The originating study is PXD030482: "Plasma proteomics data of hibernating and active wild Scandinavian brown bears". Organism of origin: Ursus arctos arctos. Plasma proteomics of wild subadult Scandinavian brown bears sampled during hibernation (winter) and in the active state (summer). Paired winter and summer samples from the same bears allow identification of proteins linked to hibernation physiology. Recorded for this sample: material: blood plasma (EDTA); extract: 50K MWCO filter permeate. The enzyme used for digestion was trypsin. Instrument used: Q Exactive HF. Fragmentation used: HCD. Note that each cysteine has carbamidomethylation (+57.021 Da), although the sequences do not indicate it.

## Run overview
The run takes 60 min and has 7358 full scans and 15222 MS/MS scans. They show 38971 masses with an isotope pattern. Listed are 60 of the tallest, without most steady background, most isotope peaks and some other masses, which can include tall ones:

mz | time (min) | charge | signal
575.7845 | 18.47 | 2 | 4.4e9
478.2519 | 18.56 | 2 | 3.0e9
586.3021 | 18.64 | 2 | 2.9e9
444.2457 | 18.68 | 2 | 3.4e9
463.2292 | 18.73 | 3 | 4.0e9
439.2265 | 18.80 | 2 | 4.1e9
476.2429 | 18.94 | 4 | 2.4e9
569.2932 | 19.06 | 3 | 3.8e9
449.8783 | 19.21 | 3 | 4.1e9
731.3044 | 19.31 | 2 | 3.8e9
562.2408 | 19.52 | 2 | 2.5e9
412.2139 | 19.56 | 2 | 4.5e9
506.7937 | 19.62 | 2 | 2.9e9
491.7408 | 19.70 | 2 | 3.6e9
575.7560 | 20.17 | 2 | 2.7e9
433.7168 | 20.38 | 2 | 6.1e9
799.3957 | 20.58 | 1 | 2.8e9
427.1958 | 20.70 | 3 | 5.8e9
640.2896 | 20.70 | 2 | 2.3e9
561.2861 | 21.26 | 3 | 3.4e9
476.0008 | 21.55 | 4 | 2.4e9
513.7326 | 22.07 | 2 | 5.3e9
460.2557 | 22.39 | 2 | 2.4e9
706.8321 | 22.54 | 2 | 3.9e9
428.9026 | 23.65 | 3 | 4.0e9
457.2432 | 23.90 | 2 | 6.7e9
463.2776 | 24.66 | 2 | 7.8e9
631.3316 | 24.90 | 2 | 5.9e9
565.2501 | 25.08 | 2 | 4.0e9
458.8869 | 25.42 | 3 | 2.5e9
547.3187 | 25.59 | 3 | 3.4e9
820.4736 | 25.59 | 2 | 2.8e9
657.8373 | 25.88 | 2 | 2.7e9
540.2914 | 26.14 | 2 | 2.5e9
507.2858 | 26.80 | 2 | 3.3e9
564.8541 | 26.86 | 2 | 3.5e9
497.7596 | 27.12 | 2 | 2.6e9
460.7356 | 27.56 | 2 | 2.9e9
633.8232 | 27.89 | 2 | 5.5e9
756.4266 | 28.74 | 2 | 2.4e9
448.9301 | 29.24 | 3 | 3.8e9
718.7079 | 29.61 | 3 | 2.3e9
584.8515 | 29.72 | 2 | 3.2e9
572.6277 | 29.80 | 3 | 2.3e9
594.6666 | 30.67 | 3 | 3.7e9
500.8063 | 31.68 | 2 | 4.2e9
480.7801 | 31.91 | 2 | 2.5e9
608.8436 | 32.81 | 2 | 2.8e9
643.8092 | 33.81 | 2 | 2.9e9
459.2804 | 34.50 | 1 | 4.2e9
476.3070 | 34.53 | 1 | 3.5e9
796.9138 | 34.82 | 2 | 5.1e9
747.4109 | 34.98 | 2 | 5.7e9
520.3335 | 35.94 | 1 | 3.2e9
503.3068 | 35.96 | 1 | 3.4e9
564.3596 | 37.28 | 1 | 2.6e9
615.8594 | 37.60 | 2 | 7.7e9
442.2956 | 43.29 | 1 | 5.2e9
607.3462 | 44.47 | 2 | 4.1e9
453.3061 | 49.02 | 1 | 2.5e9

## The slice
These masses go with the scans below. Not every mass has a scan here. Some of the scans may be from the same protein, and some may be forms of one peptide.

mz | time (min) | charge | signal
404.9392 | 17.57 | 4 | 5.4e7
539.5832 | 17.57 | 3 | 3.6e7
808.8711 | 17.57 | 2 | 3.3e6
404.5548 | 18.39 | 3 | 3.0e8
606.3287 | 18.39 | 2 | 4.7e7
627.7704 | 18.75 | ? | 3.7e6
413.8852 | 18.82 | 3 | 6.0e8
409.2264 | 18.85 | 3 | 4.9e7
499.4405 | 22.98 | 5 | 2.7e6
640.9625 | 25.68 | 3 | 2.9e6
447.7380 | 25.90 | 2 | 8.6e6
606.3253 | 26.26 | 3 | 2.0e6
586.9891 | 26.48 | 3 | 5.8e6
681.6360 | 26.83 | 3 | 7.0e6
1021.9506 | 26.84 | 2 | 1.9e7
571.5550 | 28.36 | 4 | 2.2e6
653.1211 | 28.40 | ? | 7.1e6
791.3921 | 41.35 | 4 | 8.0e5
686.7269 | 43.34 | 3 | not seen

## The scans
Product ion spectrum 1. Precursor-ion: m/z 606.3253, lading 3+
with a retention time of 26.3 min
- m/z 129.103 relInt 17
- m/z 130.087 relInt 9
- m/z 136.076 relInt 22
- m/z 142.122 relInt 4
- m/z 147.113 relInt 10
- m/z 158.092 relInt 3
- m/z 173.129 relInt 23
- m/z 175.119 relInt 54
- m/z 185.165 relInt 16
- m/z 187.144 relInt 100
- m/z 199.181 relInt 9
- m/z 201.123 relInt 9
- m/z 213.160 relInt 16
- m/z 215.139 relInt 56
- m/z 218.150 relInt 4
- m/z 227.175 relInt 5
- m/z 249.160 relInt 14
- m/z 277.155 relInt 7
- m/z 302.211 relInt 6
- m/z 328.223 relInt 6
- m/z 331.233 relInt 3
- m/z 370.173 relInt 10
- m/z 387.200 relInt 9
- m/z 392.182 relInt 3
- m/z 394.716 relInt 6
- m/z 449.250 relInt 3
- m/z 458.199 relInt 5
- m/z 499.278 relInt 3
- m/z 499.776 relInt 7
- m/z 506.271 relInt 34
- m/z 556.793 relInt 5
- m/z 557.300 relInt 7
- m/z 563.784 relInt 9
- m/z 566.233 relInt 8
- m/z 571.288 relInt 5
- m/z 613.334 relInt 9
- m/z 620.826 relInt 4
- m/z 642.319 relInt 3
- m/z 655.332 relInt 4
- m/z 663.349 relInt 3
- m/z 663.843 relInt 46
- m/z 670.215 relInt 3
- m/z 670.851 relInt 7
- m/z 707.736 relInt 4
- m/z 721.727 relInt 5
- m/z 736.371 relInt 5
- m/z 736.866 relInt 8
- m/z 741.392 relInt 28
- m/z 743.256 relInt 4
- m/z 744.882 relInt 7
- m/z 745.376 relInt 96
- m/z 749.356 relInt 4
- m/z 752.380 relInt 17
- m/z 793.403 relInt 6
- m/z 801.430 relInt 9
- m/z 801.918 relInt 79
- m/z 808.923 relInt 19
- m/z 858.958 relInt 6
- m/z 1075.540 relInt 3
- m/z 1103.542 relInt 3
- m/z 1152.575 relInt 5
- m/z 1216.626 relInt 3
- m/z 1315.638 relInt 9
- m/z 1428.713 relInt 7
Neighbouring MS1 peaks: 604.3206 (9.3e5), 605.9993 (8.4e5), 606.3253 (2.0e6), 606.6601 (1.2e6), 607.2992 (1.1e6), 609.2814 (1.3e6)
Best match: TLIYDVNTRPSGIPDR (prob. 99%)
Source protein: Ig-like domain-containing protein (A0A452QA44, Ursus americanus)
Explained peaks: [(136.076, "Imm-Y"), (158.092, "y1-NH3+"), (175.119, "y1+"), (187.144, "a2+"), (199.181, "int LI-CO"), (215.139, "b2+"), (227.175, "int LI"), (249.160, "int IY-CO"), (277.155, "int IY"), (328.223, "b3+"), (370.173, "y3-NH3+"), (387.200, "y3+"), (392.182, "int IYD"), (449.250, "y8++"), (499.776, "y9++"), (556.793, "y10++"), (557.300, "y5+"), (655.332, "y12-NH3++"), (663.843, "y12++"), (736.371, "y13-H2O++"), (736.866, "y13-NH3++"), (741.392, "y7+"), (745.376, "y13++"), (793.403, "y14-NH3++"), (801.918, "y14++")]

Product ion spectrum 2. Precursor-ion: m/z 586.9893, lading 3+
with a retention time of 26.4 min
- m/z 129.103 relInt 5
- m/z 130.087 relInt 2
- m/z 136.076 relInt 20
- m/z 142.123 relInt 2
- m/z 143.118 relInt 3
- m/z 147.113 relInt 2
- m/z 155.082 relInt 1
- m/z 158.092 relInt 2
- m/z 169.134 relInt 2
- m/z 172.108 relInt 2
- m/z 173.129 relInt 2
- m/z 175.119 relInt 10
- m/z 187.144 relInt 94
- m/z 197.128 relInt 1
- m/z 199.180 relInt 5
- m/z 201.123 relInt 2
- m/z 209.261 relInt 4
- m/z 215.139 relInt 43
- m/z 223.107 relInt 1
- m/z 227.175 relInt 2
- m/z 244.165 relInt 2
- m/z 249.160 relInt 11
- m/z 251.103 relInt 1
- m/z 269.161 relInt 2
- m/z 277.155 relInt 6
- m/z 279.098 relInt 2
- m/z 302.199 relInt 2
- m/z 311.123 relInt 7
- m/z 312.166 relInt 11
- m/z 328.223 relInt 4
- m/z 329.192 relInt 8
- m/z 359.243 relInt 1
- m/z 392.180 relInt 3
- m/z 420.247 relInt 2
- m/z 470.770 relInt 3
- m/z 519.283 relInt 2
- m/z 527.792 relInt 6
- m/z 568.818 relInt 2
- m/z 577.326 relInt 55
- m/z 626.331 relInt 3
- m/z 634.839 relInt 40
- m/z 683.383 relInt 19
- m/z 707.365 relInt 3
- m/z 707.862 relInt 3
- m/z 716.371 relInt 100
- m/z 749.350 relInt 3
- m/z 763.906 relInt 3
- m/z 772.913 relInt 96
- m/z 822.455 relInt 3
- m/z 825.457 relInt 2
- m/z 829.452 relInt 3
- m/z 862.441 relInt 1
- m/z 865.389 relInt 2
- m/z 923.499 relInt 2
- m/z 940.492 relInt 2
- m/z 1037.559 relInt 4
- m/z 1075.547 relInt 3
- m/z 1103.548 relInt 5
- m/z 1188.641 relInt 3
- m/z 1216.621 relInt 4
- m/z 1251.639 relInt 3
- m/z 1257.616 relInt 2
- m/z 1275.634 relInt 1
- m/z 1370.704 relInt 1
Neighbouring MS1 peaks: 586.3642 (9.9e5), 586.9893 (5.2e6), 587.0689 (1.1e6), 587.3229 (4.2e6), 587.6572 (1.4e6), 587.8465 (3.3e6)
Best match: TLIYDVNTRPSGIPGR (prob. 99%)
Source protein: a variant or close relative of Ig-like domain-containing protein (A0A452QA44, Ursus americanus)
Explained peaks: [(136.076, "Imm-Y"), (155.082, "int PG"), (158.092, "y1-NH3+"), (175.119, "y1+"), (187.144, "a2+"), (197.128, "b2-H2O+"), (199.180, "int LI-CO"), (215.139, "b2+"), (227.175, "int LI"), (249.160, "int IY-CO"), (251.103, "int YD-CO"), (277.155, "int IY"), (279.098, "int YD"), (312.166, "y3-NH3+"), (328.223, "b3+"), (329.192, "y3+"), (392.180, "int IYD"), (420.247, "y8++"), (470.770, "y9++"), (519.283, "y10-NH3++"), (527.792, "y10++"), (568.818, "y11-NH3++"), (577.326, "y11++"), (626.331, "y12-NH3++"), (634.839, "y12++"), (683.383, "y7+"), (707.862, "y13-NH3++"), (716.371, "y13++"), (763.906, "y14-H2O++"), (772.913, "y14++"), (822.455, "y8-NH3+"), (829.452, "y15++"), (923.499, "y9-NH3+"), (1251.639, "y12-NH3+")]

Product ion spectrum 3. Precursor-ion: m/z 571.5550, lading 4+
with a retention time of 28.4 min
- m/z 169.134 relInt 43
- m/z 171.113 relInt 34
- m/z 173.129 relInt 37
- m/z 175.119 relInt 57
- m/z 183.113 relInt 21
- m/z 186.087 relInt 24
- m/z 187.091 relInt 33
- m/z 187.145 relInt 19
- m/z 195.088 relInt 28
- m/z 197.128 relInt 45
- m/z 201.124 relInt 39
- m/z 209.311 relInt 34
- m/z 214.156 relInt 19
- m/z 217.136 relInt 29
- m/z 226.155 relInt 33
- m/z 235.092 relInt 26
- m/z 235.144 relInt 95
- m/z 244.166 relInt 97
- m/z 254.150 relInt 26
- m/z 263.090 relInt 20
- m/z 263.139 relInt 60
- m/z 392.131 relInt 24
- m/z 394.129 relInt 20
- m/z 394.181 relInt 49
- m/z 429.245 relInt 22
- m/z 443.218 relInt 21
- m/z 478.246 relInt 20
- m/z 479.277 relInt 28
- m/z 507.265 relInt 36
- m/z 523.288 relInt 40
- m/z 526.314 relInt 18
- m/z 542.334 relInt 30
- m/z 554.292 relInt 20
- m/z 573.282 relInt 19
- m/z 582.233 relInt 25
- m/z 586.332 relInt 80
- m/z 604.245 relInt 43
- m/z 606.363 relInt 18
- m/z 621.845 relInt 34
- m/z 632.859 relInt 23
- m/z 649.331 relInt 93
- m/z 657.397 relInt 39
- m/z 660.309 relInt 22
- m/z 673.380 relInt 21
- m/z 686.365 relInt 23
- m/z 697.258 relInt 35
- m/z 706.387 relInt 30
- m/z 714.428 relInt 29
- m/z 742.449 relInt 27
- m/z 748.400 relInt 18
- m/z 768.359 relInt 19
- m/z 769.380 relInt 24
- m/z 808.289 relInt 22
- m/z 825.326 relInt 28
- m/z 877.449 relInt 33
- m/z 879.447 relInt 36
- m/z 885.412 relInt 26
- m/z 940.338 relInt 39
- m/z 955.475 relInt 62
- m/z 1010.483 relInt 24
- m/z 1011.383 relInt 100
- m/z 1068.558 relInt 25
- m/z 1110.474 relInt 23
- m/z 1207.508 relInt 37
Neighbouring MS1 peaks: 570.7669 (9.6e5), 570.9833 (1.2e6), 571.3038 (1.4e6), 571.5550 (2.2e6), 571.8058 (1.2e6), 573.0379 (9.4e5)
Best match: GLTPGVVYEGQLISVQHYGHK as its M+1 isotope (prob. 90%)
Source protein: Fibronectin (FN1, A0A452SY29, Ursus maritimus)
Explained peaks: [(171.113, "b2+"), (244.166, "a3+"), (254.150, "b3-H2O+"), (478.246, "y8++"), (606.363, "b7-H2O+"), (748.400, "y13++"), (769.380, "y6+"), (879.447, "y15++"), (955.475, "y8+"), (1068.558, "y9+")]

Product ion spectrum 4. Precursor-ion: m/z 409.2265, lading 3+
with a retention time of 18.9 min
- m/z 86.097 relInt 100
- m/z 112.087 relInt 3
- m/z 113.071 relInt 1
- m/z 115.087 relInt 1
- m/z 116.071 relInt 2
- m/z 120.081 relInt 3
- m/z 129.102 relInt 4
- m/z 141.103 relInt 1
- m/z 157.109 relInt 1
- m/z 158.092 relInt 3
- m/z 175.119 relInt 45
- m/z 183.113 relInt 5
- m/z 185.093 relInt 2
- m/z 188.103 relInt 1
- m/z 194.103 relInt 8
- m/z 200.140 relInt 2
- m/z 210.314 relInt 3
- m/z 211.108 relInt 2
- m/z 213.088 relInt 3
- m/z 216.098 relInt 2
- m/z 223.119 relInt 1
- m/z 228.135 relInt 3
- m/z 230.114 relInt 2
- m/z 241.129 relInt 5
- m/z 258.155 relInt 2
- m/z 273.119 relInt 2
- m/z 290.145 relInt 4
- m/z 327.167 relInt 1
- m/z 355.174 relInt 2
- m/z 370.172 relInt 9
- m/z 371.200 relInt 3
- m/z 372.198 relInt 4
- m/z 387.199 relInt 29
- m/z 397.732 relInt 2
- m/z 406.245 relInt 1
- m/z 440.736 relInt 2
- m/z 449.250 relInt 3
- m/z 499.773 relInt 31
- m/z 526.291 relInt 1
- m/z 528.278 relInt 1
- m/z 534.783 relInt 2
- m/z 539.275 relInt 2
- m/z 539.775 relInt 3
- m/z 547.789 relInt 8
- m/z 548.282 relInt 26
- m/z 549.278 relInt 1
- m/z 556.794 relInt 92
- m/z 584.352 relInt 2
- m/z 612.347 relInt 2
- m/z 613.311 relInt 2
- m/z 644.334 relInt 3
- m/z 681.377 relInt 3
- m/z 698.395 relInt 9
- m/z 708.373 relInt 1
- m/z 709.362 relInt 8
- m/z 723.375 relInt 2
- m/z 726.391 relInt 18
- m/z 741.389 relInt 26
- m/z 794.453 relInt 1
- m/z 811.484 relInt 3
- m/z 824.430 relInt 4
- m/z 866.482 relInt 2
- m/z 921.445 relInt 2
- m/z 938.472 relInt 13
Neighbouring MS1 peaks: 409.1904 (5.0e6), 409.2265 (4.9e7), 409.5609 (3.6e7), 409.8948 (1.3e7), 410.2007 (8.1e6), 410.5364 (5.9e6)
Best match: no reliable match

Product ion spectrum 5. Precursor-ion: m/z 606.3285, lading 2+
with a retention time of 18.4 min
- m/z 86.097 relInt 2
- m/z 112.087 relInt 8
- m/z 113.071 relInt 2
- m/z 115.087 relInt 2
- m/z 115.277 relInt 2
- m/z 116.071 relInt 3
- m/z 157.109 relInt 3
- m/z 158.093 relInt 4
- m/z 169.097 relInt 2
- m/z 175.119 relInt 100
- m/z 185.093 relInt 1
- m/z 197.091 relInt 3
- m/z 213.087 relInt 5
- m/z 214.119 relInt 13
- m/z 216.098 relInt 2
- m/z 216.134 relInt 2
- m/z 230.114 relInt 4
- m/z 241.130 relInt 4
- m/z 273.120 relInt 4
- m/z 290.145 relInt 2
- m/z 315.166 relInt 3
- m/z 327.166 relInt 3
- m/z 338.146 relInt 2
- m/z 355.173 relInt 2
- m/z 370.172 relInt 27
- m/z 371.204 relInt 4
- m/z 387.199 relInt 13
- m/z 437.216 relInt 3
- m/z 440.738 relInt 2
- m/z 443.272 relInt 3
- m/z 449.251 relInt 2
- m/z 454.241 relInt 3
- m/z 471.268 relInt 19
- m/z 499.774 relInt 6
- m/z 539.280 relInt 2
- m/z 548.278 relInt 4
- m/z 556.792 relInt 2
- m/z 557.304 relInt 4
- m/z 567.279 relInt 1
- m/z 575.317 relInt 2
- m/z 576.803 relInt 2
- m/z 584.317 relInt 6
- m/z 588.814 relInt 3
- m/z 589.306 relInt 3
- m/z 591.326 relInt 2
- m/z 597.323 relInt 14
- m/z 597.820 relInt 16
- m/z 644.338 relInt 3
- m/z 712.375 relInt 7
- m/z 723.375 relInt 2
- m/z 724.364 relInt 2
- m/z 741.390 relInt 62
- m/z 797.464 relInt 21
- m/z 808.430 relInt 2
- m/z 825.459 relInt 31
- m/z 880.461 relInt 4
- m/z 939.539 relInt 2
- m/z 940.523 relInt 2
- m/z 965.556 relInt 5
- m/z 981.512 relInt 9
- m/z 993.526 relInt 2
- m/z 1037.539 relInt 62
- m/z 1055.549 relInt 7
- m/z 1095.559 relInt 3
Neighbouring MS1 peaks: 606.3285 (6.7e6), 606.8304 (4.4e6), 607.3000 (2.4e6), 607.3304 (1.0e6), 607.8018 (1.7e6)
Compared with scan 1, this peptide measures about 605.31 Da lighter. The peaks in common include that scan's y1+, y3+, y5+, y7+, y8++, y9++ and y10++.
Best match: VNTRPSGIPDR (prob. 99%)
Source protein: Ig-like domain-containing protein (A0A452QA44, Ursus americanus)
Explained peaks: [(86.097, "Imm-L/I"), (112.087, "Imm-R-NH3"), (157.109, "y1-H2O+"), (158.093, "y1-NH3+"), (175.119, "y1+"), (185.093, "int PS"), (197.091, "b2-NH3+"), (213.087, "int PD"), (214.119, "b2+"), (216.098, "int NT"), (273.120, "y2-NH3+"), (290.145, "y2+"), (315.166, "b3+"), (370.172, "y3-NH3+"), (387.199, "y3+"), (440.738, "y8-NH3++"), (443.272, "a4+"), (449.251, "y8++"), (454.241, "b4-NH3+"), (471.268, "b4+"), (499.774, "y9++"), (548.278, "y10-NH3++"), (556.792, "y10++"), (557.304, "y5+"), (567.279, "int PSGIPD"), (597.323, "precursor-H2O++"), (597.820, "precursor-NH3++"), (644.338, "y6+"), (712.375, "b7+"), (723.375, "y7-H2O+"), (724.364, "y7-NH3+"), (741.390, "y7+"), (797.464, "a8+"), (808.430, "b8-NH3+"), (825.459, "b8+"), (880.461, "y8-NH3+"), (981.512, "y9-NH3+"), (1037.539, "b10+"), (1095.559, "y10-NH3+")]

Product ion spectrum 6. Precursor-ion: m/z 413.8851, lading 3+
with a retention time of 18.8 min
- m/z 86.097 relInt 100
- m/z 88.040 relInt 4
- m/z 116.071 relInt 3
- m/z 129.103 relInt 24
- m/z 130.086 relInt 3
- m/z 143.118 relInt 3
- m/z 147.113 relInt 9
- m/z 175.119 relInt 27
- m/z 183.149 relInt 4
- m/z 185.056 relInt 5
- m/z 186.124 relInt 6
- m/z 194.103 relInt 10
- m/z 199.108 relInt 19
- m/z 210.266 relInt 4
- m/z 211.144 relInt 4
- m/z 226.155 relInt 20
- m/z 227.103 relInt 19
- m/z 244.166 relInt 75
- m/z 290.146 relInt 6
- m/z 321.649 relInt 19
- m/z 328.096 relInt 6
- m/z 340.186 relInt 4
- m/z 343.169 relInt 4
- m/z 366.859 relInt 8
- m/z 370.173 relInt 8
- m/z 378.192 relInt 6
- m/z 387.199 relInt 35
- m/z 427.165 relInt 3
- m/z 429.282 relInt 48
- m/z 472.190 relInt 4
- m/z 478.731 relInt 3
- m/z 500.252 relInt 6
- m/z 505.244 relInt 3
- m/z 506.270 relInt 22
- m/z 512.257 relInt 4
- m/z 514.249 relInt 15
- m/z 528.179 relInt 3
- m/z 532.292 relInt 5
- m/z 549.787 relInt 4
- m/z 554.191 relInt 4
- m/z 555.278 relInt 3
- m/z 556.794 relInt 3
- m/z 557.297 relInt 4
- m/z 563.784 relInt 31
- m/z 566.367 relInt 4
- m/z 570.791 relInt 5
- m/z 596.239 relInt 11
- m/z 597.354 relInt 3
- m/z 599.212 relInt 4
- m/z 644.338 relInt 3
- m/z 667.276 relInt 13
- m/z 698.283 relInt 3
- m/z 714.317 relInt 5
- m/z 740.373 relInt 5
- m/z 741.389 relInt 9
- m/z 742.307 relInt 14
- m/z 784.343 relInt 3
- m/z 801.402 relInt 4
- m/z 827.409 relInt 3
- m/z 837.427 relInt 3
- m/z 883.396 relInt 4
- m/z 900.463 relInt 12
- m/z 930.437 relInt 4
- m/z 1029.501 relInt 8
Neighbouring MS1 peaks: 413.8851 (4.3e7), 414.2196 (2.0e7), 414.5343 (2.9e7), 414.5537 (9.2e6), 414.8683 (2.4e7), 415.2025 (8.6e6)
Best match: VNT[Formyl]RPSGIPDR (prob. 45%) or [Formyl]-VNTRPSGIPDR (prob. 40%) or something else (prob. 15%)
Source protein: Ig-like domain-containing protein (A0A452QA44, Ursus americanus)
Explained peaks for the leading candidate: [(86.097, "Imm-L/I"), (88.040, "Imm-D"), (175.119, "y1+"), (186.124, "a2+"), (194.103, "y3++"), (290.146, "y2+"), (370.173, "y3-NH3+"), (387.199, "y3+"), (570.791, "y10++"), (644.338, "y6+"), (740.373, "b7+"), (741.389, "y7+")]

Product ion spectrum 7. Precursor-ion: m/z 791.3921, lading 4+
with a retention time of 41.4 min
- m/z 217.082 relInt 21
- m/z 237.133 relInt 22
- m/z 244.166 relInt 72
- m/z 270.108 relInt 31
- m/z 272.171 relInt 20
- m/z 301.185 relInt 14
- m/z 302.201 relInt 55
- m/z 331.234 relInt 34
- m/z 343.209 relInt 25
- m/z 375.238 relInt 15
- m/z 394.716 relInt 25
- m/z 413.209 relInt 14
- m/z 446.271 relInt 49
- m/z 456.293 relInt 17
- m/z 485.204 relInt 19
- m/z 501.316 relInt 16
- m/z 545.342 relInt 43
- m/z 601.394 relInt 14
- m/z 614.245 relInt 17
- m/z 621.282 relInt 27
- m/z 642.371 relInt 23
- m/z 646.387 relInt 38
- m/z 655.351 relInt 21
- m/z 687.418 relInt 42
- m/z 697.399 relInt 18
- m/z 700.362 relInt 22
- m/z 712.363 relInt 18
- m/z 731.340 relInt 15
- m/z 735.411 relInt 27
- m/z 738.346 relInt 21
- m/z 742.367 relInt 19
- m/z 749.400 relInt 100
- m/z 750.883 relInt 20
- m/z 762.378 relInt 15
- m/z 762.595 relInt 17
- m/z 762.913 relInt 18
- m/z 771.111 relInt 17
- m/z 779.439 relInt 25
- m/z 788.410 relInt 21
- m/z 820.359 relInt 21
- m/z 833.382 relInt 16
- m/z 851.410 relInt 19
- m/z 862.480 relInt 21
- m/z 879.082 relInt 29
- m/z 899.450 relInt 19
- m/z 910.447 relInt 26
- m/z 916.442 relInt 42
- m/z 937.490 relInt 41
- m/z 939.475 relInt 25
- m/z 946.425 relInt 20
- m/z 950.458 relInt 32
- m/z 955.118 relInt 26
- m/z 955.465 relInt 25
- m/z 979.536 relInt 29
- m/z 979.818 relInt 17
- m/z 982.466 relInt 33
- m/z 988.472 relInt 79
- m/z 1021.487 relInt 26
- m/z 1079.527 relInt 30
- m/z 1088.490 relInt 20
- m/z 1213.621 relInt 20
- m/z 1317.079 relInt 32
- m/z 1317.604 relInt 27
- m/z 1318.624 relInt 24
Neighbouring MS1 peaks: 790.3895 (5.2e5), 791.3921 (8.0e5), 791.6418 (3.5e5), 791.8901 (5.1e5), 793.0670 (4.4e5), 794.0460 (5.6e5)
Best match: QKTGLDSPSGIDFSDITAN[Deamidated]SFTVHWIAPR as its M+1 isotope (prob. 90%)
Source protein: Fibronectin (FN1, A0A452SY29, Ursus maritimus)
Explained peaks: [(272.171, "y2+"), (343.209, "y3+"), (456.293, "y4+"), (642.371, "y5+"), (700.362, "y12++"), (712.363, "b7-H2O+"), (742.367, "y13-NH3++"), (750.883, "y13++"), (779.439, "y6+"), (899.450, "y16-H2O++"), (916.442, "y25+++"), (979.536, "y8+"), (1317.604, "y24++")]

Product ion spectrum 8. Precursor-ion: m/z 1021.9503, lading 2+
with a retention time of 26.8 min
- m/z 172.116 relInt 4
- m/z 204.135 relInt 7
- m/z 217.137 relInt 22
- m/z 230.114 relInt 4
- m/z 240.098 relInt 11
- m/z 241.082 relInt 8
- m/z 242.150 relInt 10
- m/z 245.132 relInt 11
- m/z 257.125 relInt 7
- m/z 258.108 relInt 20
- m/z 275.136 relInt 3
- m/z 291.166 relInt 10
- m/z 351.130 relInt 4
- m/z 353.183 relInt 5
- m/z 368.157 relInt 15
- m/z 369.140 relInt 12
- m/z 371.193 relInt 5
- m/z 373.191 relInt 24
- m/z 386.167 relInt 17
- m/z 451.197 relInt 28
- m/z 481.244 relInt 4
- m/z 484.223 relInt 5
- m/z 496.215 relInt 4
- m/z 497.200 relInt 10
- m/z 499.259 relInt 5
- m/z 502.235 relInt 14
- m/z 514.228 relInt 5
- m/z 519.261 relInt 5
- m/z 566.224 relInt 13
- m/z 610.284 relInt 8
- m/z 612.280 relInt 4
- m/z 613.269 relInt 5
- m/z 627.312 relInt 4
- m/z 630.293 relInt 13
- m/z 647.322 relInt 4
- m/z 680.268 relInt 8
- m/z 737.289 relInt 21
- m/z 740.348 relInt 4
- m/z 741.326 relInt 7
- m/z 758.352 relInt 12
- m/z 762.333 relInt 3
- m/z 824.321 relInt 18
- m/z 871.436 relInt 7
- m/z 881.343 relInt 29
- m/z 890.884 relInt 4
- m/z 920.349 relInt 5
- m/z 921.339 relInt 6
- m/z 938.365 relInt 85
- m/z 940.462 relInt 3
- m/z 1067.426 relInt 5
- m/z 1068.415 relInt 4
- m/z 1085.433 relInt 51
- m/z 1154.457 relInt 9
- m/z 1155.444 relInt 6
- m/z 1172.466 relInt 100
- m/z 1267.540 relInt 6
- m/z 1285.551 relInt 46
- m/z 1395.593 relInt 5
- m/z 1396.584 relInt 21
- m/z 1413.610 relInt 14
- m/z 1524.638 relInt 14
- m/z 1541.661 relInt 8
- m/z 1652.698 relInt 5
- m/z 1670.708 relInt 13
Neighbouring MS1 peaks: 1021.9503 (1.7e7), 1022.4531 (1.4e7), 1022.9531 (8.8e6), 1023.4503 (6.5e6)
Best match: MLQEQQLSFGGSGNDCSGK (prob. 99%)
Source protein: Serotransferrin (TF, A0A452RUE7, Ursus americanus)
Explained peaks: [(204.135, "y2+"), (217.137, "a2+"), (230.114, "int QE-CO"), (240.098, "int QE-H2O"), (242.150, "int LQ"), (245.132, "b2+"), (257.125, "int QQ"), (258.108, "int QE"), (291.166, "y3+"), (353.183, "int LQE-H2O"), (368.157, "int QEQ-H2O"), (371.193, "int LQE"), (373.191, "b3+"), (386.167, "int QEQ"), (451.197, "y4+"), (484.223, "b4-H2O+"), (502.235, "b4+"), (514.228, "int QEQQ"), (566.224, "y5+"), (612.280, "b5-H2O+"), (613.269, "b5-NH3+"), (630.293, "b5+"), (680.268, "y6+"), (737.289, "y7+"), (741.326, "b6-NH3+"), (758.352, "b6+"), (762.333, "y15-H2O++"), (824.321, "y8+"), (871.436, "b7+"), (881.343, "y9+"), (890.884, "y17-H2O++"), (920.349, "y10-H2O+"), (921.339, "y10-NH3+"), (938.365, "y10+"), (940.462, "b8-H2O+"), (1067.426, "y11-H2O+"), (1068.415, "y11-NH3+"), (1085.433, "y11+"), (1154.457, "y12-H2O+"), (1155.444, "y12-NH3+"), (1172.466, "y12+"), (1267.540, "y13-H2O+"), (1285.551, "y13+"), (1395.593, "y14-H2O+"), (1396.584, "y14-NH3+"), (1413.610, "y14+"), (1524.638, "y15-NH3+"), (1541.661, "y15+"), (1652.698, "y16-H2O+"), (1670.708, "y16+")]

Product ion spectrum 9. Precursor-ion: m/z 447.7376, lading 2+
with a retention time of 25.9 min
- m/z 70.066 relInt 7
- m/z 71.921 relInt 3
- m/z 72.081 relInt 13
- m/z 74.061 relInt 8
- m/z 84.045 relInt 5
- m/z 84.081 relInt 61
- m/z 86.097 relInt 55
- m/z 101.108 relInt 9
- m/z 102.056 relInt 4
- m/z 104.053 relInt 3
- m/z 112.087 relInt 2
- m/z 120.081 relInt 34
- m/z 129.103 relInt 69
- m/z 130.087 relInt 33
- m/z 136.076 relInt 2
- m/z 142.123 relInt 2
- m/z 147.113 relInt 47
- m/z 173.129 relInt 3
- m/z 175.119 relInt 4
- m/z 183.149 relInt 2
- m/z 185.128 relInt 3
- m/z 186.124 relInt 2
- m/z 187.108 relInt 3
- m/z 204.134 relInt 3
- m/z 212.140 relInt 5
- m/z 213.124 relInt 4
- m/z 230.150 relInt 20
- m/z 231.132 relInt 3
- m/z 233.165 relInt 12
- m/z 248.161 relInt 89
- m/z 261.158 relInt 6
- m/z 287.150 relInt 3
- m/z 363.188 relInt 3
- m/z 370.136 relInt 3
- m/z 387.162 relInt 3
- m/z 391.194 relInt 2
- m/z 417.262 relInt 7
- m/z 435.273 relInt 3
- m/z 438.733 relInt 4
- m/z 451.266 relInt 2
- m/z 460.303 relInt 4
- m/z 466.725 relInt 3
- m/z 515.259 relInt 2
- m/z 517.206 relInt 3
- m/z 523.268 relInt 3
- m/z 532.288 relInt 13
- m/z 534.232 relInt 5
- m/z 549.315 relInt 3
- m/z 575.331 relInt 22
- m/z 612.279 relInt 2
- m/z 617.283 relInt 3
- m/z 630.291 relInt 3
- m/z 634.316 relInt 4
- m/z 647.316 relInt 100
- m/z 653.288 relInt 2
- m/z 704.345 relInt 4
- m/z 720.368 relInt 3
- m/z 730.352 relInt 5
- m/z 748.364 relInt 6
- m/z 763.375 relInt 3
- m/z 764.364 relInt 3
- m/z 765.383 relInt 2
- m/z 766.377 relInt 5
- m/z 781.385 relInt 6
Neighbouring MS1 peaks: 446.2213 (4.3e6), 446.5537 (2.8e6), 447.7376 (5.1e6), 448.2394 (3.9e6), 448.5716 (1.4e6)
Best match: LFRDDTK (prob. 99%)
Source protein: Serotransferrin (TF, A0A452RUE7, Ursus americanus)
Explained peaks: [(74.061, "Imm-T"), (84.081, "Imm-K-NH3"), (86.097, "Imm-L/I"), (101.108, "Imm-K"), (112.087, "Imm-R-NH3"), (120.081, "Imm-F"), (129.103, "y1-H2O+"), (130.087, "y1-NH3+"), (147.113, "y1+"), (230.150, "y2-H2O+"), (231.132, "y2-NH3+"), (233.165, "a2+"), (248.161, "y2+"), (261.158, "b2+"), (363.188, "y3+"), (387.162, "int RDD"), (391.194, "y6++"), (417.262, "b3+"), (438.733, "precursor-H2O++"), (515.259, "b4-NH3+"), (532.288, "b4+"), (534.232, "int FRDD"), (617.283, "y5-NH3+"), (630.291, "b5-NH3+"), (634.316, "y5+"), (647.316, "b5+"), (720.368, "a6+"), (730.352, "b6-H2O+"), (748.364, "b6+"), (763.375, "y6-H2O+"), (764.364, "y6-NH3+"), (781.385, "y6+")]

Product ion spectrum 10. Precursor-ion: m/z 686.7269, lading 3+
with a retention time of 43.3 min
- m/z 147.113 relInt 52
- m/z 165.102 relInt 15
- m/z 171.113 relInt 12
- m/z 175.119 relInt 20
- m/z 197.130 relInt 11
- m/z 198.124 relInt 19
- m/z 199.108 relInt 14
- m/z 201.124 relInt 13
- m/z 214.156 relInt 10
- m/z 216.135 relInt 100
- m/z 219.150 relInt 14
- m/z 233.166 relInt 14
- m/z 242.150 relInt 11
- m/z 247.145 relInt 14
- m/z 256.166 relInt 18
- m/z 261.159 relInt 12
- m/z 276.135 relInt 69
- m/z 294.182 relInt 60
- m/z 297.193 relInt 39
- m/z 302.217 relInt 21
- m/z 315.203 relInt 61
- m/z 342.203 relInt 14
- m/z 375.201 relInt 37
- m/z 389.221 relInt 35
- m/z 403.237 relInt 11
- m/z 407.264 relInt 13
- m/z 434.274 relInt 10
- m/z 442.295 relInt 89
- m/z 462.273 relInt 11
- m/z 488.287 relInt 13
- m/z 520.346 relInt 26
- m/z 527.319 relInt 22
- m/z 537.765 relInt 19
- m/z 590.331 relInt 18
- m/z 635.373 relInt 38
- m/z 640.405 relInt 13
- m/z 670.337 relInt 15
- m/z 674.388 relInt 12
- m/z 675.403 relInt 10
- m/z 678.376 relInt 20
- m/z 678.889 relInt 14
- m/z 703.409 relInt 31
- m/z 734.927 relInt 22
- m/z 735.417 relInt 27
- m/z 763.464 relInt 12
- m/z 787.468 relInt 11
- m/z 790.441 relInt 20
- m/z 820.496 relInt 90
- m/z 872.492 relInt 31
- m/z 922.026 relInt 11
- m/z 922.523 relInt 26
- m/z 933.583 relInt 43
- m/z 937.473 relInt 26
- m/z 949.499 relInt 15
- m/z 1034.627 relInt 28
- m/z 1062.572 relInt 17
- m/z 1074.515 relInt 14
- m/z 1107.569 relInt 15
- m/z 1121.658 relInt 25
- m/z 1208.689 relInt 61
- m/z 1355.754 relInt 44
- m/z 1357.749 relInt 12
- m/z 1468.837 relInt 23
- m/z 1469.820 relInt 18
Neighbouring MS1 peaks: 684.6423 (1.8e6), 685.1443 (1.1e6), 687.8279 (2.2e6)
Best match: SKVFQLFSSTLGKDLLFK (prob. 99%)
Source protein: Serotransferrin (TF, A0A452RUE7, Ursus americanus)
Explained peaks: [(147.113, "y1+"), (171.113, "int LG"), (198.124, "b2-H2O+"), (199.108, "b2-NH3+"), (214.156, "int QL-CO"), (216.135, "b2+"), (219.150, "int VF-CO"), (233.166, "int LF-CO"), (242.150, "int QL"), (247.145, "int VF"), (261.159, "int LF"), (276.135, "int FQ"), (294.182, "y2+"), (297.193, "b3-H2O+"), (315.203, "b3+"), (342.203, "int DLL"), (375.201, "int VFQ"), (389.221, "int FQL"), (407.264, "y3+"), (434.274, "a4+"), (462.273, "b4+"), (488.287, "int VFQL"), (520.346, "y4+"), (590.331, "b5+"), (635.373, "y5+"), (678.376, "y12++"), (703.409, "b6+"), (734.927, "y13++"), (763.464, "y6+"), (790.441, "y14-NH3++"), (820.496, "y7+"), (872.492, "y15++"), (922.026, "y16++"), (933.583, "y8+"), (1034.627, "y9+"), (1107.569, "b10-H2O+"), (1121.658, "y10+"), (1208.689, "y11+"), (1355.754, "y12+"), (1468.837, "y13+")]

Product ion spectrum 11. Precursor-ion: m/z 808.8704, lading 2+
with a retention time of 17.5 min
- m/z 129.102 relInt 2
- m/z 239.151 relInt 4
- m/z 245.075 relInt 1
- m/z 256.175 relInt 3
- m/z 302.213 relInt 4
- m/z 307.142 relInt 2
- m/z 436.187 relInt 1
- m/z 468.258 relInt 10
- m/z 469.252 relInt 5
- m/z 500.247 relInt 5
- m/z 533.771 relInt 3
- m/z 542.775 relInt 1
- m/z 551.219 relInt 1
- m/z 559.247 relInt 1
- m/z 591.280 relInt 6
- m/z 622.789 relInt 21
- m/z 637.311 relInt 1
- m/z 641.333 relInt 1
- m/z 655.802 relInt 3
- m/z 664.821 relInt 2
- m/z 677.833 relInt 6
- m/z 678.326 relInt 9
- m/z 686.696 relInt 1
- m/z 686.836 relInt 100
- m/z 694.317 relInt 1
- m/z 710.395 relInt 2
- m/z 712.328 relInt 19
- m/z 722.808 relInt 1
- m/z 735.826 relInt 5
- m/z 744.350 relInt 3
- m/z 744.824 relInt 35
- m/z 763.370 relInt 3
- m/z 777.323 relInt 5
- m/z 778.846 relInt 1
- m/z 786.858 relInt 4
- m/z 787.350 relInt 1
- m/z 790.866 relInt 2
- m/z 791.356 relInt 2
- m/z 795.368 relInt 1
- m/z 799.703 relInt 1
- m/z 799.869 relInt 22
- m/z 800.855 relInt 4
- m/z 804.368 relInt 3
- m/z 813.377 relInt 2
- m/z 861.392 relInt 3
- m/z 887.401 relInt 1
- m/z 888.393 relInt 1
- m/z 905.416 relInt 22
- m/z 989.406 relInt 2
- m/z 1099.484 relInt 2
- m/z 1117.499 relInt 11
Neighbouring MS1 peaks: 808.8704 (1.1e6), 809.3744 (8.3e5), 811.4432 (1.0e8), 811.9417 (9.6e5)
Best match: EDVRPDTPRDECK (prob. 99%)
Source protein: Serotransferrin (TF, A0A452RUE7, Ursus americanus)
Explained peaks: [(129.102, "y1-H2O+"), (245.075, "b2+"), (256.175, "int VR"), (307.142, "y2+"), (436.187, "y3+"), (468.258, "int DVRP"), (500.247, "b4+"), (533.771, "b9++"), (551.219, "y4+"), (559.247, "y9++"), (591.280, "b10++"), (637.311, "y10++"), (655.802, "b11++"), (677.833, "y11-H2O++"), (678.326, "y11-NH3++"), (686.836, "y11++"), (694.317, "b6-H2O+"), (712.328, "b6+"), (735.826, "b12++"), (744.350, "y12++"), (787.350, "y6-NH3+"), (795.368, "b7-H2O+"), (799.869, "precursor-H2O++"), (804.368, "y6+"), (813.377, "b7+"), (887.401, "y7-H2O+"), (888.393, "y7-NH3+"), (905.416, "y7+"), (1099.484, "y9-H2O+"), (1117.499, "y9+")]

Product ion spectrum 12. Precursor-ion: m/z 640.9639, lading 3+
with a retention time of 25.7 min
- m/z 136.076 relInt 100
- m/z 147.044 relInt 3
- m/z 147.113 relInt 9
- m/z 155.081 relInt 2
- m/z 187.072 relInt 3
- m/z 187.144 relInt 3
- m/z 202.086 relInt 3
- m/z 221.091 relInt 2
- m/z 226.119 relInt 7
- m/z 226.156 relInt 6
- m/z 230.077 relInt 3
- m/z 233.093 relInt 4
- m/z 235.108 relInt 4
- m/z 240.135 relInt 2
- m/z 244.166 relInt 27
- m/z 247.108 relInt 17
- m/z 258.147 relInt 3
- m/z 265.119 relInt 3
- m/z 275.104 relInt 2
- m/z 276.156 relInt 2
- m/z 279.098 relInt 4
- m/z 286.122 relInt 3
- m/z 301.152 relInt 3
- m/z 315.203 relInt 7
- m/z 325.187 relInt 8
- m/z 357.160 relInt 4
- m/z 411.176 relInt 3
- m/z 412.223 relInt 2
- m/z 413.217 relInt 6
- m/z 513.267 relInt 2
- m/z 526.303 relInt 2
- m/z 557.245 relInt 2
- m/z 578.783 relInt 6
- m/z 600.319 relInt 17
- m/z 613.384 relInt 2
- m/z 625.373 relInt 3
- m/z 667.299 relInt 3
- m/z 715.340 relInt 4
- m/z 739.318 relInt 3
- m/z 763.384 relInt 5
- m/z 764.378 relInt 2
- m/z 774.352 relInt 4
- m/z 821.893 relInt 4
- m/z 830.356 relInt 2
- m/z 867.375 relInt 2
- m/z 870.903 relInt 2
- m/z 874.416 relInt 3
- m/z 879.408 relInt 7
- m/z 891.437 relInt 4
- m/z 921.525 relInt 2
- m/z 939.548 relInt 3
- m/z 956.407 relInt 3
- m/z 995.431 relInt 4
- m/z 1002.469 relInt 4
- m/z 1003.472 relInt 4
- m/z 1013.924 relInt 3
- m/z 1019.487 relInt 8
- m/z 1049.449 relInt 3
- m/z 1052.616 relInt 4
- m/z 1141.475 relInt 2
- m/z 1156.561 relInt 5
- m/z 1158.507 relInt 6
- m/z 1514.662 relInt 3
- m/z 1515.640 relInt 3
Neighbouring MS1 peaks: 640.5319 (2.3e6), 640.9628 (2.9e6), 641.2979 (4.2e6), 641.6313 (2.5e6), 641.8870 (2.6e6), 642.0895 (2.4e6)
Best match: YNDVSWHQQYPGMAPK (prob. 90%) or YDNVSWHQQYPGMAPK (prob. 5%)
Source protein: Ig-like domain-containing protein (A0A452QA44, Ursus americanus)
Explained peaks for the leading candidate: [(136.076, "Imm-Y"), (147.113, "y1+"), (155.081, "int PG"), (226.156, "y2-H2O+"), (230.077, "int ND"), (244.166, "y2+"), (286.122, "int PGM"), (315.203, "y3+"), (357.160, "int PGMA"), (411.176, "int SWH"), (557.245, "int HQQY"), (578.783, "y10++"), (600.319, "y6+"), (715.340, "y12++"), (763.384, "y7+"), (830.356, "b14-H2O++"), (874.416, "y8-NH3+"), (879.408, "y15++"), (891.437, "y8+"), (1002.469, "y9-NH3+"), (1003.472, "y9-NH3+ isotope"), (1141.475, "b9-NH3+"), (1156.561, "y10+"), (1158.507, "b9+")]

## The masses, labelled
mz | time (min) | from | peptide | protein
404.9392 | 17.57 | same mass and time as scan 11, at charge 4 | EDVRPDTPRDECK | Serotransferrin (A0A452RUE7)
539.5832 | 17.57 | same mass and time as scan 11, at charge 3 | EDVRPDTPRDECK | Serotransferrin (A0A452RUE7)
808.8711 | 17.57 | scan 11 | EDVRPDTPRDECK | Serotransferrin (A0A452RUE7)
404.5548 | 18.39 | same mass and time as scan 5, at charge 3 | VNTRPSGIPDR | Ig-like domain-containing protein (A0A452QA44)
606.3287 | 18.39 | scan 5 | VNTRPSGIPDR | Ig-like domain-containing protein (A0A452QA44)
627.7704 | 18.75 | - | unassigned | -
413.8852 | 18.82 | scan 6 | VNT[Formyl]RPSGIPDR (site uncertain) | Ig-like domain-containing protein (A0A452QA44)
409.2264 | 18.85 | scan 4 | unassigned | -
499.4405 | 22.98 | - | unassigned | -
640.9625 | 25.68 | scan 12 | YNDVSWHQQYPGMAPK | Ig-like domain-containing protein (A0A452QA44)
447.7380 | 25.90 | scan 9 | LFRDDTK | Serotransferrin (A0A452RUE7)
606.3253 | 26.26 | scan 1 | TLIYDVNTRPSGIPDR | Ig-like domain-containing protein (A0A452QA44)
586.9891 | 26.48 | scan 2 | TLIYDVNTRPSGIPGR | a variant or close relative of Ig-like domain-containing protein (A0A452QA44)
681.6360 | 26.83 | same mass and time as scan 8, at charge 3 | MLQEQQLSFGGSGNDCSGK | Serotransferrin (A0A452RUE7)
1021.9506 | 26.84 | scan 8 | MLQEQQLSFGGSGNDCSGK | Serotransferrin (A0A452RUE7)
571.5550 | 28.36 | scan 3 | GLTPGVVYEGQLISVQHYGHK as its M+1 isotope | FN1
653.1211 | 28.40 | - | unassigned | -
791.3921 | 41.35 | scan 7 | QKTGLDSPSGIDFSDITAN[Deamidated]SFTVHWIAPR as its M+1 isotope | FN1
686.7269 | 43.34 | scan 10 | SKVFQLFSSTLGKDLLFK | Serotransferrin (A0A452RUE7)

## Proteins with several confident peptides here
- Scans 1, 2, 5, 6 and 12: 4 peptides of Ig-like domain-containing protein (A0A452QA44, Ursus americanus) or of its close relatives.
- Scans 3 and 7: 2 peptides of Fibronectin (FN1, A0A452SY29, Ursus maritimus). These scans cover residues 670-690 and 1445-1473 of its 2476 residues.
- Scans 8, 9, 10 and 11: 4 peptides of Serotransferrin (TF, A0A452RUE7, Ursus americanus). These scans cover residues 304-321, 353-365, 630-648 and 660-666 of its 709 residues.